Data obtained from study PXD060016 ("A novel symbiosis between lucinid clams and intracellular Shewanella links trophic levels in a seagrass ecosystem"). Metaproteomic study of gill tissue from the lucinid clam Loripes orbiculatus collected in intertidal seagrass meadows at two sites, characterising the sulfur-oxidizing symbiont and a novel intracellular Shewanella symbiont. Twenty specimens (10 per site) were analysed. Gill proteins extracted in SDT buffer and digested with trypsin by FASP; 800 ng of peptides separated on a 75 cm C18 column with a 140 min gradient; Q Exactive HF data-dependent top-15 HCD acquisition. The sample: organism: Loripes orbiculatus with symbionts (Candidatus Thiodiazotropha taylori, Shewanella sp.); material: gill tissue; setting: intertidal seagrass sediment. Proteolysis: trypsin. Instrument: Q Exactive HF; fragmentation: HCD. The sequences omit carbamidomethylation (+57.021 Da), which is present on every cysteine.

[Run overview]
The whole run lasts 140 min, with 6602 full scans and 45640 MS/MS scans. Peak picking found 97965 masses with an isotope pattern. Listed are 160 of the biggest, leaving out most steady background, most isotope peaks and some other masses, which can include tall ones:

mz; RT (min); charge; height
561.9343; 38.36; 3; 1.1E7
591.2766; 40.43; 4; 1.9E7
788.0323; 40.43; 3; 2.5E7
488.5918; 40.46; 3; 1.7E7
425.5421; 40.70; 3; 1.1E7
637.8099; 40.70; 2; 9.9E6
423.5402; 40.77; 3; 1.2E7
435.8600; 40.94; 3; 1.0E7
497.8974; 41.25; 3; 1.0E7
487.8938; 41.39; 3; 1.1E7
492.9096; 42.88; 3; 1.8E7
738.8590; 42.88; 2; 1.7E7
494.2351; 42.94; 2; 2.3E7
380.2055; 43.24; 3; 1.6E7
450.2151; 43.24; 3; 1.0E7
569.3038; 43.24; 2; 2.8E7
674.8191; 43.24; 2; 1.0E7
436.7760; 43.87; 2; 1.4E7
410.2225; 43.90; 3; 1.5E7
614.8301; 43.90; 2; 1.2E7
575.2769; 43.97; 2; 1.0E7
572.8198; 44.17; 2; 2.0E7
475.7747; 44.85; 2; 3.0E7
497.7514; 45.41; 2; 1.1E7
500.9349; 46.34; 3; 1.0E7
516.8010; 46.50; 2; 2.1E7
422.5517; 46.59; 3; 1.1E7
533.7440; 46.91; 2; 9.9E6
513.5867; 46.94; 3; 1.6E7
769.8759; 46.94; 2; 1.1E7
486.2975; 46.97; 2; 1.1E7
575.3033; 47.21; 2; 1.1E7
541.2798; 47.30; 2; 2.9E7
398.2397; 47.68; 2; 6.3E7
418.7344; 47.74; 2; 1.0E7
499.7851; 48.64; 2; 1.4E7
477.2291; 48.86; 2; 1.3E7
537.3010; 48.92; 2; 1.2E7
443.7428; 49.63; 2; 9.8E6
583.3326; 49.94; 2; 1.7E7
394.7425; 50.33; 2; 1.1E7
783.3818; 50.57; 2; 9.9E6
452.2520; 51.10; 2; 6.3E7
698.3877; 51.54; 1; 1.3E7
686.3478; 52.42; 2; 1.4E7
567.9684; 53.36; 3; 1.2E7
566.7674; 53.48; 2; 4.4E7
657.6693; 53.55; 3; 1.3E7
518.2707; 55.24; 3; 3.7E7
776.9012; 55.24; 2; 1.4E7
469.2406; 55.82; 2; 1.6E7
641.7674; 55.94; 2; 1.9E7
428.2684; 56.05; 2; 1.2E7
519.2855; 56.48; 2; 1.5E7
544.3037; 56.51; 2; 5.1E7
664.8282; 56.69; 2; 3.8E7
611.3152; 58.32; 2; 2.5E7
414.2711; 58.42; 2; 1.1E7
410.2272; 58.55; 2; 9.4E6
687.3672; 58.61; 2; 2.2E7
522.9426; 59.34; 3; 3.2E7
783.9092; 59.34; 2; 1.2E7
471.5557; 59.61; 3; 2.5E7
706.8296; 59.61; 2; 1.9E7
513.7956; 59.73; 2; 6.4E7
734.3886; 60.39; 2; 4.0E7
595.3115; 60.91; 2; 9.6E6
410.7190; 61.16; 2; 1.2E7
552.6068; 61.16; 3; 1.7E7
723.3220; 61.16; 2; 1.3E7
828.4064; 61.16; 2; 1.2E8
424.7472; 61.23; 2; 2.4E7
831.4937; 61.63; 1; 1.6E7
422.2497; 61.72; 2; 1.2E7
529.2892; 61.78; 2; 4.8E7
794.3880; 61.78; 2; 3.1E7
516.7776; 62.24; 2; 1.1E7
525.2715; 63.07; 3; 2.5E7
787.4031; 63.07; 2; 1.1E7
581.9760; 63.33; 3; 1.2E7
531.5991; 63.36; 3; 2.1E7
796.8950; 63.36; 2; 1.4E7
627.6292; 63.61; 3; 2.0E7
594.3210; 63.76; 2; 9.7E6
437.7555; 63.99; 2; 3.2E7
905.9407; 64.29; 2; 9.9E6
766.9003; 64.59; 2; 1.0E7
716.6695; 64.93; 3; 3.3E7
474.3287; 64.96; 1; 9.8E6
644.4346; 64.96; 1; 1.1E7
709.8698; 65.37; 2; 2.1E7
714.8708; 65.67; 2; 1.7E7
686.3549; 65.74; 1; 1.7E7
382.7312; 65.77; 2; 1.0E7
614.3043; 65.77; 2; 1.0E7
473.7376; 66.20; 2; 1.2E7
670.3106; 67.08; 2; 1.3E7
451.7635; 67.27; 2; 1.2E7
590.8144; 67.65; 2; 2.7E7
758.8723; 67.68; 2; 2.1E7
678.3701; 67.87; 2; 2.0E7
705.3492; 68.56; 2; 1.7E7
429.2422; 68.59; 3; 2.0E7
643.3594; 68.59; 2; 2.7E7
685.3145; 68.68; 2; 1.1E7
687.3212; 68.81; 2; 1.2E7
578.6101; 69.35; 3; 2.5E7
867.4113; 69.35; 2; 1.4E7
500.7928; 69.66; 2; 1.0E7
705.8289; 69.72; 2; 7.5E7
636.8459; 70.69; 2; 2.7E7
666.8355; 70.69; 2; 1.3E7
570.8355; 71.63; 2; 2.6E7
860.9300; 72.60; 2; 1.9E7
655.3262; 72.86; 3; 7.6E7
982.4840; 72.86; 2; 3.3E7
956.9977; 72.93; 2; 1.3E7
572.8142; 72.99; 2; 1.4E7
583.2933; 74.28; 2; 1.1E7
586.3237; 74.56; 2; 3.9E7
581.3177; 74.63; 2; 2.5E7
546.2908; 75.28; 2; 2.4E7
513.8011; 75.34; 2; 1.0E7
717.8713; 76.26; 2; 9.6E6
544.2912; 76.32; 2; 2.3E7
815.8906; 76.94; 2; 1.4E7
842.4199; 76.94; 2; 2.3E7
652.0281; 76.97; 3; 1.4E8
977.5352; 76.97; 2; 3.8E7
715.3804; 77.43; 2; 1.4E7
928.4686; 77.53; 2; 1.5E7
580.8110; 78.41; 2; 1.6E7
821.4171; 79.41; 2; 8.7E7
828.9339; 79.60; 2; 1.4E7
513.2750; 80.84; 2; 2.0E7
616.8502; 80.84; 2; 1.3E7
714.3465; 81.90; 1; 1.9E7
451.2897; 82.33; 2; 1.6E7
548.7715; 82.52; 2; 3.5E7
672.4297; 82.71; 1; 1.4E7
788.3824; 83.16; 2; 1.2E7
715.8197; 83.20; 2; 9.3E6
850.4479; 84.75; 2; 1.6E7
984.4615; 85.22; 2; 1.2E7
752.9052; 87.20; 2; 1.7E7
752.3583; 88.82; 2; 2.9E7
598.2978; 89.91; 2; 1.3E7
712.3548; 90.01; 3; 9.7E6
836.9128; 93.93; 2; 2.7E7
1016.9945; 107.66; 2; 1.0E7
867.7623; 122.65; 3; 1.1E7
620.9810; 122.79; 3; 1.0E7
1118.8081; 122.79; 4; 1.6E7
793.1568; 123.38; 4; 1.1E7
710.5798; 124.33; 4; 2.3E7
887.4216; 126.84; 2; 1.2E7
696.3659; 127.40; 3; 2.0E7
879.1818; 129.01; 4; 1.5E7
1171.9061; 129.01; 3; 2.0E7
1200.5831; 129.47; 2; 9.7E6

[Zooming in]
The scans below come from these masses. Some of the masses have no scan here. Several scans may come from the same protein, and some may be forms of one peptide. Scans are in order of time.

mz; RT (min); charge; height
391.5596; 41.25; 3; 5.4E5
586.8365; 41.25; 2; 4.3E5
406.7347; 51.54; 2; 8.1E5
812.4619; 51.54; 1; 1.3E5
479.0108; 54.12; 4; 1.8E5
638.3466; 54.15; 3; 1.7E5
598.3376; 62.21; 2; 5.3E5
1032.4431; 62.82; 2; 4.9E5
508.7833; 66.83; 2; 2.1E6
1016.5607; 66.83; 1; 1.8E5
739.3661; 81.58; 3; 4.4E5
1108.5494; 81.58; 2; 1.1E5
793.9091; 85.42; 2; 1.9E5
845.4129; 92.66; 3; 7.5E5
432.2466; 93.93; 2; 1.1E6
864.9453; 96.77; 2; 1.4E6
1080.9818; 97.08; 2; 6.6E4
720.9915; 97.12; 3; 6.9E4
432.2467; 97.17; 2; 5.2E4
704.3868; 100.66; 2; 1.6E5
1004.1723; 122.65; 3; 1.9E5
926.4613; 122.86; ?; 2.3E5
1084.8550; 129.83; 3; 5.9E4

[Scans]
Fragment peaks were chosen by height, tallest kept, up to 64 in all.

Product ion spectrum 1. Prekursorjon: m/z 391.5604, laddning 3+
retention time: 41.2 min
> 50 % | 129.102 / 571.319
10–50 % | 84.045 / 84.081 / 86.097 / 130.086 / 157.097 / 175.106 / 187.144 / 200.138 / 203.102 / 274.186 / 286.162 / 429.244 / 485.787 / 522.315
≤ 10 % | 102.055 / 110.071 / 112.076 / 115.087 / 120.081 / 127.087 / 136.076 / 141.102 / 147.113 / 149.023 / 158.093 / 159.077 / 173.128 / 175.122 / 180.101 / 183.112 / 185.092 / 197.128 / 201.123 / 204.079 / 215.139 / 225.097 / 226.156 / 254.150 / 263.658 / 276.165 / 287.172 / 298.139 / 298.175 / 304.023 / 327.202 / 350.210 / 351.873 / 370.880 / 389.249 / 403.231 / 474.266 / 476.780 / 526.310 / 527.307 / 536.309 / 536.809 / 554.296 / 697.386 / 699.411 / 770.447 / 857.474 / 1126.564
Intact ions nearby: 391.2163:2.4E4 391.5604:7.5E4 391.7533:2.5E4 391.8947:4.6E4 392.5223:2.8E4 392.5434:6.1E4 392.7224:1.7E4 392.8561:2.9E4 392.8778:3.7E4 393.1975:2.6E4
Fragment annotation: 84.045: immonium E-H2O | 84.081: immonium K-NH3 | 86.097: immonium L/I | 102.055: immonium E | 158.093: y1-NH3 | 159.077: SA internal | 173.128: LS-CO internal | 175.106: a2 | 175.122: y1 | 183.112: LS-H2O internal | 185.092: b2-H2O | 187.144: TL-CO internal | 197.128: TL-H2O internal | 200.138: AK internal | 201.123: LS internal | 203.102: b2 | 215.139: TL internal | 226.156: KP internal | 274.186: y2 | 286.162: y5++ | 287.172: SAK internal | 298.139: PAE internal | 298.175: b3-H2O | 350.210: b7++ | 403.231: y3 | 429.244: y8++ | 474.266: y4 | 476.780: y9-H2O++ | 485.787: y9++ | 527.307: y10-H2O++ | 536.309: y10++ | 536.809: y10++ iso1 | 554.296: y5-NH3 | 571.319: y5 | 699.411: b7 | 770.447: b8 | 857.474: y8
First choice: TTLSAKPAEVR, 99%
Protein: Large ribosomal subunit protein uL13 (rplM, A0A944M658, Candidatus Thiodiazotropha)

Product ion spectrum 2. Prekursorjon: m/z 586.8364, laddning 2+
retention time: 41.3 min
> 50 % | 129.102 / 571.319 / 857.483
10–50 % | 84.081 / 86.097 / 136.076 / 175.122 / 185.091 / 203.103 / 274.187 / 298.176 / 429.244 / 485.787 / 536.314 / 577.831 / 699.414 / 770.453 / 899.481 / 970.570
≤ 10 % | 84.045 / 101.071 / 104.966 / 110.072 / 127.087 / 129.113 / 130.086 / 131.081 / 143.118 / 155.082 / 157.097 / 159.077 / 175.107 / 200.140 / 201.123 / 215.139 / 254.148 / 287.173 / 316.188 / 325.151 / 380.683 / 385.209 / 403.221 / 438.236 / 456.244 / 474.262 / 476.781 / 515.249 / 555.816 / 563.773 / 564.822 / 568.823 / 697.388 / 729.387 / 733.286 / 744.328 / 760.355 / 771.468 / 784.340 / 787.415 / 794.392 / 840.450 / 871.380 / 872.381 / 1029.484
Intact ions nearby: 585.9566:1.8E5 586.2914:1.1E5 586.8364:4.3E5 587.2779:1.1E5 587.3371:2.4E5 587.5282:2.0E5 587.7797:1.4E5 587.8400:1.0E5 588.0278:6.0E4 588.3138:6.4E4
The same neutral mass as scan 1, in a different charge state and at about the same time. Shared peaks include scan 1's b8, y1, y2, y5, y8, y8++, y9++ and y10++.
Fragment annotation: 84.045: immonium E-H2O | 84.081: immonium K-NH3 | 86.097: immonium L/I | 129.113: immonium R | 131.081: SA-CO internal | 159.077: SA internal | 175.107: a2 | 175.122: y1 | 185.091: b2-H2O | 200.140: AK internal | 201.123: LS internal | 203.103: b2 | 215.139: TL internal | 274.187: y2 | 287.173: SAK internal | 298.176: b3-H2O | 316.188: b3 | 385.209: b4-H2O | 403.221: b4 | 429.244: y8++ | 456.244: b5-H2O | 474.262: b5 | 476.781: y9-H2O++ | 485.787: y9++ | 536.314: y10++ | 571.319: y5 | 577.831: p-H2O++ | 699.414: b7 | 770.453: b8 | 840.450: y8-NH3 | 857.483: y8 | 899.481: b9 | 970.570: y9
First choice: TTLSAKPAEVR, 99%
Protein: Large ribosomal subunit protein uL13 (rplM, A0A944M658, Candidatus Thiodiazotropha)

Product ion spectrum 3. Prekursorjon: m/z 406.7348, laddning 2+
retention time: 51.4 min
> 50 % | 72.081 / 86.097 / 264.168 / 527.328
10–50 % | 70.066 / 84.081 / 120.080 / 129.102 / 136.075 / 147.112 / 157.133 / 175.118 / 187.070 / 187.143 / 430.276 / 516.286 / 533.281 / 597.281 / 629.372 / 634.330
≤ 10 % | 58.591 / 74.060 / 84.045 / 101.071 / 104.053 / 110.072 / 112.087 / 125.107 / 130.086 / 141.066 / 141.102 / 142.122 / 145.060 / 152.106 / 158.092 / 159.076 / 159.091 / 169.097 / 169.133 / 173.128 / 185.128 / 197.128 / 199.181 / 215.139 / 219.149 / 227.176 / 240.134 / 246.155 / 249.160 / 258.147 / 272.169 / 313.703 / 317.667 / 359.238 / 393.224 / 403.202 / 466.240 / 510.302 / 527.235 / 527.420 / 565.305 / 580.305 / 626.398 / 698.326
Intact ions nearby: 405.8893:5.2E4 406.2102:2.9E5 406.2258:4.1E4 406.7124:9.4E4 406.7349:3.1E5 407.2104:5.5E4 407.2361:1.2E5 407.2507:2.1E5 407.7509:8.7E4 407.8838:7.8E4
Fragment annotation: 70.066: immonium P | 72.081: immonium V | 86.097: immonium L/I | 112.087: immonium R-NH3 | 141.102: PA-CO internal | 157.133: AI-CO internal | 158.092: y1-NH3 | 159.076: a2 | 169.097: PA internal | 169.133: VP-CO internal | 175.118: y1 | 185.128: AI internal | 187.070: b2 | 197.128: VP internal | 246.155: y2 | 258.147: a3 | 264.168: y5++ | 313.703: y6++ | 359.238: y3 | 430.276: y4 | 510.302: y5-NH3 | 527.328: y5 | 626.398: y6
First choice: ADVPAIAR, 99%

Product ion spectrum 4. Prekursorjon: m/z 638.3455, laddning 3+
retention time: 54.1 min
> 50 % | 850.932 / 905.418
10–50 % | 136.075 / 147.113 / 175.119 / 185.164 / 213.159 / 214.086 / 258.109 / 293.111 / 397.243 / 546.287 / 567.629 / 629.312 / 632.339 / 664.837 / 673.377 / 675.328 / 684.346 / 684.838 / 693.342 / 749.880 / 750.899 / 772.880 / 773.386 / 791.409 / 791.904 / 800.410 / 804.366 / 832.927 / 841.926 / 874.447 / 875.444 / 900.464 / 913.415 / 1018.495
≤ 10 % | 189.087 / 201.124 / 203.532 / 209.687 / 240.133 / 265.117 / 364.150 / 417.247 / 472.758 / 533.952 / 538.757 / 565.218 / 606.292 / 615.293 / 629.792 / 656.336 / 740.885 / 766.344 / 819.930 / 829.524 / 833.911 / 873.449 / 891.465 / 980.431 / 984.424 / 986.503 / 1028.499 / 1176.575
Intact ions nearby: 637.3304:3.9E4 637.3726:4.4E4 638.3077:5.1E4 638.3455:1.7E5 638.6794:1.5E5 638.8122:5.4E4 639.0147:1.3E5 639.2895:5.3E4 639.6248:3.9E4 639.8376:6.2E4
Fragment annotation: 175.119: y1 | 185.164: a2 | 201.124: VT internal | 213.159: b2 | 397.243: b4-H2O | 472.758: y7++ | 567.629: y15+++ | 632.339: p-H2O+++ | 656.336: y5-NH3 | 664.837: y11++ | 673.377: y5 | 684.346: y12-H2O++ | 684.838: y12-NH3++ | 693.342: y12++ | 740.885: y13-H2O++ | 749.880: y13++ | 791.409: y14-H2O++ | 791.904: b15++ | 800.410: y14++ | 841.926: y15-H2O++ | 850.932: y15++ | 891.465: y16-H2O++ | 900.464: y16++
First choice: IVTTLGPATDRDDNLRR, 99%
Protein: Pyruvate kinase (pyk, A0A7T8IPJ2, Shewanella algae)

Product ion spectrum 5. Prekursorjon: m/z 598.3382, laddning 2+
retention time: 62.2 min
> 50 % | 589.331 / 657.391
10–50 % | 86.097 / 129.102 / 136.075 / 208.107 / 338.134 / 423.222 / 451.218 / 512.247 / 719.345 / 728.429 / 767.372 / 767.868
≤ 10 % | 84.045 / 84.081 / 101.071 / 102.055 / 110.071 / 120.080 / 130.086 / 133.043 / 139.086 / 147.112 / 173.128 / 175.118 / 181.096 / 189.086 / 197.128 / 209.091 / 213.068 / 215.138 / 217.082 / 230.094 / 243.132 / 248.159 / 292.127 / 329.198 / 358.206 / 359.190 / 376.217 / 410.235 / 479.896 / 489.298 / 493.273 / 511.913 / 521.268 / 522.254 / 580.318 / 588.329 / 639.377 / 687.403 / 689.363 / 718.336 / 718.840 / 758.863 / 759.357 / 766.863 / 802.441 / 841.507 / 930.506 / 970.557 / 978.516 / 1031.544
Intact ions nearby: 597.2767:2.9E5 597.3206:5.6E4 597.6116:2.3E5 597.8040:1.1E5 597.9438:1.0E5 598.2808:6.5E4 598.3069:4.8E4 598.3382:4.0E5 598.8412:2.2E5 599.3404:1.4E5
Fragment annotation: 84.045: immonium E-H2O | 84.081: immonium K-NH3 | 86.097: immonium L/I | 101.071: a1 | 102.055: immonium E | 129.102: y1-H2O | 130.086: y1-NH3 | 147.112: y1 | 208.107: b2-H2O | 209.091: b2-NH3 | 215.138: EL-CO internal | 243.132: EL internal | 248.159: y2 | 329.198: y6++ | 338.134: b3-NH3 | 358.206: y3-H2O | 359.190: y3-NH3 | 376.217: y3 | 410.235: PALQ internal | 451.218: b4-NH3 | 489.298: y4 | 521.268: b5-H2O | 522.254: b5-NH3 | 589.331: p-H2O++ | 639.377: y6-H2O | 657.391: y6 | 689.363: b7-H2O | 728.429: y7 | 802.441: b8-H2O | 841.507: y8 | 930.506: b9-H2O | 970.557: y9 | 1031.544: b10-H2O
First choice: QPELAPALQTK, 99%

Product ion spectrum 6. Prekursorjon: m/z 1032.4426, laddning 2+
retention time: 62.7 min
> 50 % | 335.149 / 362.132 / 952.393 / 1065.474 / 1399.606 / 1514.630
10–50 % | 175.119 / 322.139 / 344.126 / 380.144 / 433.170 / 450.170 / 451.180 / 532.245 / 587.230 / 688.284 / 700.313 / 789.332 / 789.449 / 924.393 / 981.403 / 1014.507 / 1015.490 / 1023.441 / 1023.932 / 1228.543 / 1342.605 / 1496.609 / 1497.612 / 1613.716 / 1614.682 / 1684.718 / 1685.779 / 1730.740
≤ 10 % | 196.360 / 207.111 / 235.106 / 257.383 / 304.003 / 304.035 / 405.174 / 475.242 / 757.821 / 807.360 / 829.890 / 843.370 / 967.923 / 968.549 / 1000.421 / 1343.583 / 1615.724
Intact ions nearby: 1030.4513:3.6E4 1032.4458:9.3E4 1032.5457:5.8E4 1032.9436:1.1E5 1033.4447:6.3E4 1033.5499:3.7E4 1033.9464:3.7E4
Fragment annotation: 362.132: y3-H2O | 380.144: y3 | 433.170: y4-H2O | 451.180: y4 | 532.245: b5-H2O | 757.821: y14++ | 807.360: b15++ | 952.393: b9 | 981.403: y9-H2O | 1023.441: p-H2O++ | 1023.932: p-NH3++ | 1065.474: b10 | 1342.605: y12 | 1496.609: y14-H2O | 1497.612: y14-NH3 | 1514.630: y14 | 1613.716: b15 | 1684.718: b16 | 1730.740: y16
First choice: GYLESGDMVLM(ox)TKGDAMET, 40%; alternatively something unlisted, 60%
Protein: Pyruvate kinase (pyk, A0A7T8IPJ2, Shewanella algae), if the peptide is right

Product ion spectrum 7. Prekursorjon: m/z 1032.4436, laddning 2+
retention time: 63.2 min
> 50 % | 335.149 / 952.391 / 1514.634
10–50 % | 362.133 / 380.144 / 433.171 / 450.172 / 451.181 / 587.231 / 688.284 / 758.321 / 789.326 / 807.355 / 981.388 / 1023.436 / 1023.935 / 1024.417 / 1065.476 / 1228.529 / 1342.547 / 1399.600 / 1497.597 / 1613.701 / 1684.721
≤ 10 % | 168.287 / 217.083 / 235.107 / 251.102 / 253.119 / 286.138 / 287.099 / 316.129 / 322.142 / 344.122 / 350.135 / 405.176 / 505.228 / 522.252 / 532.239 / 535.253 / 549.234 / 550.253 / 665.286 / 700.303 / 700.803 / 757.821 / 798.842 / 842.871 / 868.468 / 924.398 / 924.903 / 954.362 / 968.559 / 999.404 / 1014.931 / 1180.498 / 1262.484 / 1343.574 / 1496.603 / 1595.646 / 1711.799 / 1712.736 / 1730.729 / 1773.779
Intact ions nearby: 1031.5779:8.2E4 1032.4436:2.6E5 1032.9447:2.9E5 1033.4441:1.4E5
Fragment annotation: 362.133: y3-H2O | 380.144: y3 | 433.171: y4-H2O | 451.181: y4 | 532.239: b5-H2O | 757.821: y14++ | 758.321: y14++ iso1 | 798.842: b15-NH3++ | 807.355: b15++ | 842.871: b16++ | 924.398: a9 | 952.391: b9 | 981.388: y9-H2O | 999.404: y9 | 1023.436: p-H2O++ | 1023.935: p-NH3++ | 1065.476: b10 | 1497.597: y14-NH3 | 1514.634: y14 | 1613.701: b15 | 1684.721: b16
First choice: GYLESGDMVLM(ox)TKGDAMET, 60%; alternatively something unlisted, 40%
Protein: Pyruvate kinase (pyk, A0A7T8IPJ2, Shewanella algae), if the peptide is right

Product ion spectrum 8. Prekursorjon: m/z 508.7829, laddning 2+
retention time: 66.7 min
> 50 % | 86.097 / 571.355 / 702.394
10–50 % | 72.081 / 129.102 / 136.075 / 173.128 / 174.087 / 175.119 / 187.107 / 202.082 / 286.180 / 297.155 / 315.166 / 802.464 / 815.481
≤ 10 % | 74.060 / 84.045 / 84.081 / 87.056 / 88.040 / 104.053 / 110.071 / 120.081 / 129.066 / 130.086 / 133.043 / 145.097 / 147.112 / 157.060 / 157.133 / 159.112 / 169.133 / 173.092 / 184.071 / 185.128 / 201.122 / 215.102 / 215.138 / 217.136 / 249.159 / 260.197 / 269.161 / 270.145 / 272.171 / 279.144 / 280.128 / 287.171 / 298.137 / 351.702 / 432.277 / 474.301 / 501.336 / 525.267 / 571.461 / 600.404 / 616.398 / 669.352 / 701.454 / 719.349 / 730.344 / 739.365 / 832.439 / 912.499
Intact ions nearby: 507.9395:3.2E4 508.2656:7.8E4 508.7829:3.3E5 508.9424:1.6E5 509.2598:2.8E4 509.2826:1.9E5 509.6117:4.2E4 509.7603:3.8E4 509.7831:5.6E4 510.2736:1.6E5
Fragment annotation: 72.081: immonium V | 74.060: immonium T | 86.097: immonium L/I | 87.056: a1 | 104.053: immonium M | 173.128: SI-CO internal | 174.087: a2 | 175.119: y1 | 184.071: b2-H2O | 201.122: SI internal | 202.082: b2 | 286.180: y5++ | 287.171: a3 | 297.155: b3-H2O | 298.137: b3-NH3 | 315.166: b3 | 351.702: y6++ | 474.301: y4 | 571.355: y5 | 702.394: y6 | 815.481: y7
First choice: NSIMPTVVR, 98%
Protein: Pyrophosphate--fructose 6-phosphate 1-phosphotransferase (pfp, A0A9E4U2I7, Candidatus Thiodiazotropha)

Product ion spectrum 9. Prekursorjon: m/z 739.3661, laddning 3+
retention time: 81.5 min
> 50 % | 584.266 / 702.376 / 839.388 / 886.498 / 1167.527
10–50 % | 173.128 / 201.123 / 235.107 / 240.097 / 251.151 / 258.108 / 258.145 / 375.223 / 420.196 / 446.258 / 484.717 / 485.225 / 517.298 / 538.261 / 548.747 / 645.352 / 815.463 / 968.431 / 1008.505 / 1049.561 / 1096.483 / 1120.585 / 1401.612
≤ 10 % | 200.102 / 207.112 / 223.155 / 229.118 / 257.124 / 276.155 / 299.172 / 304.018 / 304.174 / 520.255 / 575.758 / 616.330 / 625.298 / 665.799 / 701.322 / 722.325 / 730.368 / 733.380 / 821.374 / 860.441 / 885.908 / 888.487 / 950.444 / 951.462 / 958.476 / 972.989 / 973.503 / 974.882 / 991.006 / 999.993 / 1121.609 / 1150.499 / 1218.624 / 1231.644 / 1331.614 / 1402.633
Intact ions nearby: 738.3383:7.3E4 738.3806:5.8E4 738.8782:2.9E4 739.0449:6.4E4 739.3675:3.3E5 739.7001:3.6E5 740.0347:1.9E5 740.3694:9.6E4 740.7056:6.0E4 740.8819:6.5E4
Fragment annotation: 200.102: QA internal | 201.123: VE-CO internal | 207.112: AY-CO internal | 223.155: a2 | 229.118: VE internal | 235.107: AY internal | 240.097: EQ-H2O internal | 251.151: b2 | 257.124: GQA internal | 258.108: EQ internal | 258.145: y2-H2O | 276.155: y2 | 299.172: LGQ internal | 304.174: b3-H2O | 375.223: y3 | 420.196: b8++ | 446.258: y4 | 484.717: b9++ | 517.298: y5 | 520.255: b5-H2O | 538.261: b5 | 548.747: b10++ | 575.758: b11-NH3++ | 584.266: b11++ | 625.298: b6 | 645.352: y6 | 665.799: b12++ | 701.322: b13++ | 702.376: y7 | 730.368: y14-NH3++ | 815.463: y8 | 821.374: b8-H2O | 839.388: b8 | 885.908: b17++ | 886.498: y9 | 968.431: b9 | 1049.561: y10 | 1096.483: b10 | 1120.585: y11 | 1150.499: b11-NH3 | 1167.527: b11 | 1231.644: y12-NH3 | 1401.612: b13
First choice: HLASESDVEQAYALGQAAVEK, 99%
Protein: Pyrophosphate--fructose 6-phosphate 1-phosphotransferase (pfp, A0A9E4U2I7, Candidatus Thiodiazotropha)

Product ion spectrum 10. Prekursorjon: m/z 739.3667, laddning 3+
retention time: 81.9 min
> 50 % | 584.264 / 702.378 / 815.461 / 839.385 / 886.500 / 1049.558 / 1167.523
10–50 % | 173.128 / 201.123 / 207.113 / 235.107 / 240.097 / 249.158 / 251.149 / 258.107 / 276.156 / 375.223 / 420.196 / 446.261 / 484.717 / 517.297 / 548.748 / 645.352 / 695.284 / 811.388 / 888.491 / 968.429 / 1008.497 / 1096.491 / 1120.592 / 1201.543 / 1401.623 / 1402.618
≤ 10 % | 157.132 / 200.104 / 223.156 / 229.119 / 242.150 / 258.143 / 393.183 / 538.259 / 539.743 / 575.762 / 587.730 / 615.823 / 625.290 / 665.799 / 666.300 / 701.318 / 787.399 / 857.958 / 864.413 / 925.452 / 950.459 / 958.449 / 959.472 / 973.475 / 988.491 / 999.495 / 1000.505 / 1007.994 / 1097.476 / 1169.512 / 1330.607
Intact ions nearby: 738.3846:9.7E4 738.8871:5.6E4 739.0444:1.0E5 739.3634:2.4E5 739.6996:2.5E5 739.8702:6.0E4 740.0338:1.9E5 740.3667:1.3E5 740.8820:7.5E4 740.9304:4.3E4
The same precursor as scan 9 and at about the same time. Recurring here: that scan's y4, y5, y6, y7, y8, y9, y10 and y11.
Fragment annotation: 200.104: QA internal | 201.123: VE-CO internal | 207.113: AY-CO internal | 223.156: a2 | 229.119: VE internal | 235.107: AY internal | 240.097: EQ-H2O internal | 242.150: ALG internal | 251.149: b2 | 258.107: EQ internal | 258.143: y2-H2O | 276.156: y2 | 375.223: y3 | 420.196: b8++ | 446.261: y4 | 484.717: b9++ | 517.297: y5 | 538.259: b5 | 539.743: b10-H2O++ | 548.748: b10++ | 575.762: b11-NH3++ | 584.264: b11++ | 615.823: y12-H2O++ | 625.290: b6 | 645.352: y6 | 665.799: b12++ | 666.300: b12++ iso1 | 701.318: b13++ | 702.378: y7 | 787.399: y15-H2O++ | 811.388: a8 | 815.461: y8 | 839.385: b8 | 886.500: y9 | 968.429: b9 | 1049.558: y10 | 1096.491: b10 | 1120.592: y11 | 1167.523: b11 | 1330.607: b12 | 1401.623: b13 | 1402.618: b13 iso1
First choice: HLASESDVEQAYALGQAAVEK, 99%
Protein: Pyrophosphate--fructose 6-phosphate 1-phosphotransferase (pfp, A0A9E4U2I7, Candidatus Thiodiazotropha)

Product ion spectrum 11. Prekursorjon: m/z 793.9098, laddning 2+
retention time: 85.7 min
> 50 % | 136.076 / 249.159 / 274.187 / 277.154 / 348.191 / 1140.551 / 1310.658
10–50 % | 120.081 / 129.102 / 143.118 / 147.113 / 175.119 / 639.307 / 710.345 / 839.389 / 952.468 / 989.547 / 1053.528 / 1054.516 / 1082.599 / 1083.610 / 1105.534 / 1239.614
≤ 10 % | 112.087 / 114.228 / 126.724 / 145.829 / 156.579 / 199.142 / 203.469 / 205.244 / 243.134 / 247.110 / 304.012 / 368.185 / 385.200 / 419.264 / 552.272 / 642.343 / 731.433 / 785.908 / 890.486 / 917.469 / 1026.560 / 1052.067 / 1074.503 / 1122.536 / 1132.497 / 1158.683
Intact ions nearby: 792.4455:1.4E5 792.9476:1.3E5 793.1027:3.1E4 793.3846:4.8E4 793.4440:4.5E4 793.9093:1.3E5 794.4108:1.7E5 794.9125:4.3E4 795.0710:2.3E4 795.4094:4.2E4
Fragment annotation: 112.087: immonium R-NH3 | 136.076: immonium Y | 175.119: y1 | 243.134: LE internal | 249.159: a2 | 274.187: y2 | 277.154: b2 | 348.191: b3 | 552.272: y4 | 639.307: y5 | 710.345: y6 | 839.389: y7 | 952.468: y8 | 1053.528: y9 | 1122.536: y10-H2O | 1140.551: y10 | 1239.614: y11 | 1310.658: y12
First choice: YIAVSTLEASYDVR, 99%
Protein: Pyrophosphate--fructose 6-phosphate 1-phosphotransferase (pfp, A0A9E4U2I7, Candidatus Thiodiazotropha)

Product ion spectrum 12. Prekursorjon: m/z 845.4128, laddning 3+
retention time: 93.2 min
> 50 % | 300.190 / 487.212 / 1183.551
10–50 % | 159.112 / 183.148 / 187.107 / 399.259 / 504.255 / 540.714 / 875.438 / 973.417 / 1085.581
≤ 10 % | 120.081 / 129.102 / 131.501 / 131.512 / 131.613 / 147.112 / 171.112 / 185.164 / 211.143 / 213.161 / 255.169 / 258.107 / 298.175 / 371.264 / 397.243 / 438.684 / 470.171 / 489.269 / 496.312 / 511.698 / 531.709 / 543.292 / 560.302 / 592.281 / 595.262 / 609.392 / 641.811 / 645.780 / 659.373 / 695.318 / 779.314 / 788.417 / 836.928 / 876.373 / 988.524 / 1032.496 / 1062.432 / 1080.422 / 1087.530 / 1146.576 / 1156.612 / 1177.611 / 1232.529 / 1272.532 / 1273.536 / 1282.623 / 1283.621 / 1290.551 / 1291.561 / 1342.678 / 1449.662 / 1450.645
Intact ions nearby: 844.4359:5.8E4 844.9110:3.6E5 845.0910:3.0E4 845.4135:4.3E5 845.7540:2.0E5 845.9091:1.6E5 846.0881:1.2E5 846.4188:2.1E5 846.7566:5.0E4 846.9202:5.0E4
Fragment annotation: 129.102: y1-H2O | 147.112: y1 | 489.269: y4 | 543.292: y10++ | 560.302: y5 | 659.373: y6 | 788.417: y7 | 875.438: y8 | 988.524: y9 | 1062.432: b9-NH3 | 1085.581: y10 | 1156.612: y11 | 1342.678: y13 | 1449.662: b13
First choice: ESSNPYKWSIGEAPLSEVANVEK, 90%
Protein: Pyrophosphate--fructose 6-phosphate 1-phosphotransferase (pfp, A0A9E4U2I7, Candidatus Thiodiazotropha)

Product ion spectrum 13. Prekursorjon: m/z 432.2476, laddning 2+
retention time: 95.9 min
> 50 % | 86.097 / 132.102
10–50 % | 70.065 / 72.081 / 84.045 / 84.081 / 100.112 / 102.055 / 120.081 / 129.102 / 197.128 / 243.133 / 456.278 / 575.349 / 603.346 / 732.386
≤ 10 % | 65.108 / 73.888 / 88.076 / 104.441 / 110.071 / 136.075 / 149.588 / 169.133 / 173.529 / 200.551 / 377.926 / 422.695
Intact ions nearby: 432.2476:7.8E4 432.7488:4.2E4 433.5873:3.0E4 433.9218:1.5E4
Fragment annotation: 72.081: immonium V | 84.045: immonium E-H2O | 84.081: immonium K-NH3 | 86.097: immonium L/I | 102.055: immonium E | 120.081: immonium F | 132.102: y1 | 243.133: y2-H2O | 456.278: b4 | 603.346: b5 | 732.386: b6
First choice: KLDVFEL, 40%; alternatively something unlisted, 60%
Protein: Pyrophosphate--fructose 6-phosphate 1-phosphotransferase (pfp, A0A9E4U2I7, Candidatus Thiodiazotropha), if the peptide is right

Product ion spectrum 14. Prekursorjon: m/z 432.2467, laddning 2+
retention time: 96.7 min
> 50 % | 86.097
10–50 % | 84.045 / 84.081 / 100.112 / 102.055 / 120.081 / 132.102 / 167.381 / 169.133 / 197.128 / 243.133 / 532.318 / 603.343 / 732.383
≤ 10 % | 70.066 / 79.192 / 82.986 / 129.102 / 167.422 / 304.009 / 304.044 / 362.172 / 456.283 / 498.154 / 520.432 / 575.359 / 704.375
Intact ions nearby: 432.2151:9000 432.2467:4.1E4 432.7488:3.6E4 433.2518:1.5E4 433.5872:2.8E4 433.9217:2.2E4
Fragment annotation: 84.045: immonium E-H2O | 84.081: immonium K-NH3 | 86.097: immonium L/I | 102.055: immonium E | 120.081: immonium F | 132.102: y1 | 243.133: y2-H2O | 362.172: DVF internal | 456.283: b4 | 575.359: a5 | 603.343: b5 | 732.383: b6
First choice: KLDVFEL, 55%; alternatively something unlisted, 45%
Protein: Pyrophosphate--fructose 6-phosphate 1-phosphotransferase (pfp, A0A9E4U2I7, Candidatus Thiodiazotropha), if the peptide is right

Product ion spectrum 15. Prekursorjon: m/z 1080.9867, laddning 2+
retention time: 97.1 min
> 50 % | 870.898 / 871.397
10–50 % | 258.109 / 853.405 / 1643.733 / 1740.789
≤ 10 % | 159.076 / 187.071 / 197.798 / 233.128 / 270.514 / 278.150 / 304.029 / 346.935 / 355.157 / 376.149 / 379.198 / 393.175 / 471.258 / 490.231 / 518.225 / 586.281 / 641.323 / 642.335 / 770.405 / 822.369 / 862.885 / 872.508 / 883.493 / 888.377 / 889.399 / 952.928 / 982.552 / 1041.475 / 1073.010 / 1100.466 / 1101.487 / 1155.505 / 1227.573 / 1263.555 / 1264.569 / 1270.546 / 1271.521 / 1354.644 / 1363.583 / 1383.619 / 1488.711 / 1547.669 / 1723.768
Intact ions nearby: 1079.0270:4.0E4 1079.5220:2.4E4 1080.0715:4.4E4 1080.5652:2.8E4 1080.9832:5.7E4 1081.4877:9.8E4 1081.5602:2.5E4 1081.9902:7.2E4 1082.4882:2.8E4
Fragment annotation: 159.076: a2 | 187.071: b2 | 258.109: b3 | 278.150: y2 | 376.149: PDY internal | 379.198: y3 | 471.258: PPYL internal | 518.225: b5 | 586.281: PPYLD internal | 641.323: y5 | 822.369: y14++ | 853.405: y7 | 870.898: y15++ | 871.397: y15++ iso1 | 1041.475: y9 | 1155.505: y10 | 1270.546: y11 | 1383.619: y12 | 1643.733: y14 | 1723.768: y15-NH3 | 1740.789: y15
First choice: GEAYPPYLDNGMPDYVTMK, 99%
Protein: Pyrophosphate--fructose 6-phosphate 1-phosphotransferase (pfp, A0A9E4U2I7, Candidatus Thiodiazotropha)

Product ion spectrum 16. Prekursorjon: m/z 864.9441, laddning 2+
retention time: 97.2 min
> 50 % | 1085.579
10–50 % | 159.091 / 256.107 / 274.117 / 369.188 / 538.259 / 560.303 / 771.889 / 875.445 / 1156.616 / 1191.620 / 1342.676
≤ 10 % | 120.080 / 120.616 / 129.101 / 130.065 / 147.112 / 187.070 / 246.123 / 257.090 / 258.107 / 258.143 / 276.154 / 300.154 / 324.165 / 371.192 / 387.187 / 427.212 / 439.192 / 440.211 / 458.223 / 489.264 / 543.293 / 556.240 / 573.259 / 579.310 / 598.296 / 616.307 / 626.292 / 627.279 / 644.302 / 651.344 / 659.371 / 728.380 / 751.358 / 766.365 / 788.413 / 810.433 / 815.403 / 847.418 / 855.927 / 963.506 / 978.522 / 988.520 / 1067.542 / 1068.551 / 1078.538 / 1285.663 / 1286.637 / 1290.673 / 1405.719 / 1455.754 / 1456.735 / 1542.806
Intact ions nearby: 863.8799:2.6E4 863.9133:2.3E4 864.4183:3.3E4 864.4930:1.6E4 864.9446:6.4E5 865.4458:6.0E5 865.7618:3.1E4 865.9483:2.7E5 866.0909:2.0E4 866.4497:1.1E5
Compared with scan 12, the neutral mass is about 805.34 Da lighter. The peaks in common include that scan's y6, y7, y8, y9, y10, y10++, y11 and y13.
Fragment annotation: 129.101: y1-H2O | 147.112: y1 | 159.091: immonium W | 187.070: GE internal | 246.123: a2 | 256.107: b2-H2O | 258.107: GEA internal | 258.143: y2-H2O | 274.117: b2 | 276.154: y2 | 300.154: IGE internal | 369.188: b3-H2O | 371.192: IGEA internal | 387.187: SIGE internal | 489.264: y4 | 543.293: y10++ | 560.303: y5 | 573.259: b5 | 616.307: a6 | 626.292: b6-H2O | 644.302: b6 | 659.371: y6 | 728.380: y14++ | 788.413: y7 | 855.927: p-H2O++ | 875.445: y8 | 988.520: y9 | 1068.551: y10-NH3 | 1085.579: y10 | 1156.616: y11 | 1285.663: y12 | 1342.676: y13 | 1455.754: y14 | 1542.806: y15
First choice: WSIGEAPLSEVANVEK, 99%
Protein: Pyrophosphate--fructose 6-phosphate 1-phosphotransferase (pfp, A0A9E4U2I7, Candidatus Thiodiazotropha)

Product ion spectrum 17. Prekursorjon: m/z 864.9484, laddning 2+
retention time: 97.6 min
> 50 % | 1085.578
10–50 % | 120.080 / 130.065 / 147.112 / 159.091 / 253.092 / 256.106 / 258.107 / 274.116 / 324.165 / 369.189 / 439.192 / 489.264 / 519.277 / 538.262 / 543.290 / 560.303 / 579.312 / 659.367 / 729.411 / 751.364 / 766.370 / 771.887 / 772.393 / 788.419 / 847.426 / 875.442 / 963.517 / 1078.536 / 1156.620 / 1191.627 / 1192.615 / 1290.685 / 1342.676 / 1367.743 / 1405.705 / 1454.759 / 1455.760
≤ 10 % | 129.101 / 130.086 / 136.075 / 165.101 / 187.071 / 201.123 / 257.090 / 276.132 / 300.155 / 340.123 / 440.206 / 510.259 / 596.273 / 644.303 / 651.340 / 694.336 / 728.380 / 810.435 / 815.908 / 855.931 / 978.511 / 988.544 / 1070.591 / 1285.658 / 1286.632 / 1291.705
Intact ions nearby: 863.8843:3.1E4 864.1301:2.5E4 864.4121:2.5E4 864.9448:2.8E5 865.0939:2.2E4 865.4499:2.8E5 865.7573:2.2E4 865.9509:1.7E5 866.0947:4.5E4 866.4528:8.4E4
The same precursor as scan 16 and at about the same time. The peaks in common include scan 16's y8, y10, y10++, y11, y12, y13, y14 and y14++.
Fragment annotation: 129.101: y1-H2O | 130.086: y1-NH3 | 147.112: y1 | 159.091: immonium W | 187.071: GE internal | 201.123: SI internal | 256.106: b2-H2O | 258.107: GEA internal | 274.116: b2 | 300.155: IGE internal | 369.189: b3-H2O | 489.264: y4 | 543.290: y10++ | 560.303: y5 | 644.303: b6 | 659.367: y6 | 728.380: y14++ | 771.887: y15++ | 772.393: y15++ iso1 | 788.419: y7 | 855.931: p-H2O++ | 875.442: y8 | 988.544: y9 | 1085.578: y10 | 1156.620: y11 | 1285.658: y12 | 1342.676: y13 | 1455.760: y14
First choice: WSIGEAPLSEVANVEK, 99%
Protein: Pyrophosphate--fructose 6-phosphate 1-phosphotransferase (pfp, A0A9E4U2I7, Candidatus Thiodiazotropha)

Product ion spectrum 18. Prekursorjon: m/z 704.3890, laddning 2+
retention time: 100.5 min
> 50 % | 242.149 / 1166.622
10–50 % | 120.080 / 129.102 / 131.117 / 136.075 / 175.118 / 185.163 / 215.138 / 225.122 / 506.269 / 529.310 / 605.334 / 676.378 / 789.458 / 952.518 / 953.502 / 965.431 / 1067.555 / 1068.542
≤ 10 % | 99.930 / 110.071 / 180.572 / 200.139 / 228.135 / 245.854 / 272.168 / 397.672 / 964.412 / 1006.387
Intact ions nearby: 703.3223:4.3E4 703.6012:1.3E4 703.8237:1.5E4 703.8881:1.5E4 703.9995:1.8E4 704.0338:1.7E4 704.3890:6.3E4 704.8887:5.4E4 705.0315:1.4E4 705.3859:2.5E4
Fragment annotation: 120.080: immonium F | 136.075: immonium Y | 175.118: y1 | 200.139: QV-CO internal | 225.122: b2-NH3 | 228.135: QV internal | 242.149: b2 | 272.168: y2 | 506.269: y4 | 605.334: y5 | 676.378: y6 | 789.458: y7 | 952.518: y8 | 1067.555: y9 | 1166.622: y10
First choice: IQVDYLAVSFPR, 99%
Protein: Pyruvate kinase (pyk, A0A7T8IPJ2, Shewanella algae)

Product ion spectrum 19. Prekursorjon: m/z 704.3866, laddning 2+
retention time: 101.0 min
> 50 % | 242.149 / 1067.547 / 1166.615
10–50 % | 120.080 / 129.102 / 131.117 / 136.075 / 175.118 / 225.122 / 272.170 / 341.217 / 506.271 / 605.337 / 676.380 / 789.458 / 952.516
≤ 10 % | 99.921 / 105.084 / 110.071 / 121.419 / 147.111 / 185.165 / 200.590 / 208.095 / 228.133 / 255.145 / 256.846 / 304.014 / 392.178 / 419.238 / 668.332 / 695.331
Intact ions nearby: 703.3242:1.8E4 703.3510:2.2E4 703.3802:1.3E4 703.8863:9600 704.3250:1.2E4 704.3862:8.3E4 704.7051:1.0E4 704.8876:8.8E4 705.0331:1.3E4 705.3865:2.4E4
The same precursor as scan 18 and at about the same time. Shared peaks include scan 18's y2, y4, y5, y6, y7, y8, y9 and y10.
Fragment annotation: 120.080: immonium F | 136.075: immonium Y | 175.118: y1 | 225.122: b2-NH3 | 228.133: QV internal | 242.149: b2 | 255.145: y2-NH3 | 272.170: y2 | 341.217: b3 | 392.178: DYL internal | 419.238: y3 | 506.271: y4 | 605.337: y5 | 676.380: y6 | 789.458: y7 | 952.516: y8 | 1067.547: y9 | 1166.615: y10
First choice: IQVDYLAVSFPR, 99%
Protein: Pyruvate kinase (pyk, A0A7T8IPJ2, Shewanella algae)

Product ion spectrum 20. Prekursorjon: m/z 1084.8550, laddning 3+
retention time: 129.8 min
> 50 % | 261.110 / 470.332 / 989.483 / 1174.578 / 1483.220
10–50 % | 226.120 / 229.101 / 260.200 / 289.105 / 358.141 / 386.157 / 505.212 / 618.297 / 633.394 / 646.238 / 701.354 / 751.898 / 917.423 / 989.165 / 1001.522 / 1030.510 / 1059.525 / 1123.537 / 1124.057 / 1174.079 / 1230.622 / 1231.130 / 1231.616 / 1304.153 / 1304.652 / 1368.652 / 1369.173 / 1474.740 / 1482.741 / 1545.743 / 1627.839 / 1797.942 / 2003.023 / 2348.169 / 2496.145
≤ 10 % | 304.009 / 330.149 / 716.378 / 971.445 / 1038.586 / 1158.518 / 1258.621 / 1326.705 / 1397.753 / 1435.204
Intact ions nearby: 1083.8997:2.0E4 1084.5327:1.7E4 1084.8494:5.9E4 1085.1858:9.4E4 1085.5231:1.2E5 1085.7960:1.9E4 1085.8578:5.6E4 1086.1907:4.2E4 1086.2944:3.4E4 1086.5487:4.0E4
Fragment annotation: 260.200: y2 | 261.110: a2 | 289.105: b2 | 358.141: PME internal | 386.157: b3 | 470.332: y4 | 505.212: PMEF internal | 618.297: PMEFI internal | 633.394: y5 | 646.238: b5 | 1001.522: y17++ | 1038.586: y8 | 1174.079: y20++ | 1174.578: y20++ iso1 | 1230.622: y21++ | 1304.153: y22++ | 1304.652: y22++ iso1 | 1326.705: y10 | 1397.753: y11 | 1482.741: y25++ | 1627.839: y13 | 1797.942: y15
First choice: (+26)-MMPMEFITEDGFGITEACKEYLYPLIK, 85%; alternatively something unlisted, 15%
Protein: Pyrophosphate--fructose 6-phosphate 1-phosphotransferase (pfp, A0A9E4U2I7, Candidatus Thiodiazotropha)

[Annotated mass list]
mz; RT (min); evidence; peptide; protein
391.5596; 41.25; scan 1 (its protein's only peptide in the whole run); TTLSAKPAEVR; rplM (rests on one peptide)
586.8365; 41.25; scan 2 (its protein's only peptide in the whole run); TTLSAKPAEVR; rplM (rests on one peptide)
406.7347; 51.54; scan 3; ADVPAIAR; -
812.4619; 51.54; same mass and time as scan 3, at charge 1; ADVPAIAR; -
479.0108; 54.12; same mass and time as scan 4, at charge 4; IVTTLGPATDRDDNLRR; pyk
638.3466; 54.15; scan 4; IVTTLGPATDRDDNLRR; pyk
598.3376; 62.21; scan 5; QPELAPALQTK; -
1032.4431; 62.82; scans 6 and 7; GYLESGDMVLM(ox)TKGDAMET (uncertain); pyk, if the peptide is right
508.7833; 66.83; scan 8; NSIMPTVVR; pfp
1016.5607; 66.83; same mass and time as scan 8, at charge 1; NSIMPTVVR; pfp
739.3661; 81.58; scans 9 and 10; HLASESDVEQAYALGQAAVEK; pfp
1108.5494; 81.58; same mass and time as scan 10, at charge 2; HLASESDVEQAYALGQAAVEK; pfp
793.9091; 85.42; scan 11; YIAVSTLEASYDVR; pfp
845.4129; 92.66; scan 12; ESSNPYKWSIGEAPLSEVANVEK; pfp
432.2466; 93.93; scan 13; KLDVFEL (only a guess); pfp, if the peptide is right
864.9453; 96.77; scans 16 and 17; WSIGEAPLSEVANVEK; pfp
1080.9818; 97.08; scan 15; GEAYPPYLDNGMPDYVTMK; pfp
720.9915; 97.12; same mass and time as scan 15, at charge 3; GEAYPPYLDNGMPDYVTMK; pfp
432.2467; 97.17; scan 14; KLDVFEL (uncertain); pfp, if the peptide is right
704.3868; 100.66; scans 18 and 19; IQVDYLAVSFPR; pyk
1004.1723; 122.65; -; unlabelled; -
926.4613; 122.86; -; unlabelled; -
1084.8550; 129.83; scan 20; (+26)-MMPMEFITEDGFGITEACKEYLYPLIK; pfp

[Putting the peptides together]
- Scans 4, 18 and 19: 2 peptides of Pyruvate kinase (pyk, A0A7T8IPJ2, Shewanella algae). These scans cover residues 7-23 and 186-197 of its 479 residues. Scans 6 and 7 may belong here too.
- Scans 8, 9, 10, 11, 12, 15, 16, 17 and 20: 7 peptides of Pyrophosphate--fructose 6-phosphate 1-phosphotransferase (pfp, A0A9E4U2I7, Candidatus Thiodiazotropha). These scans cover residues 162-175, 302-322 and 328-405 of its 418 residues. Scans 13 and 14 may belong here too.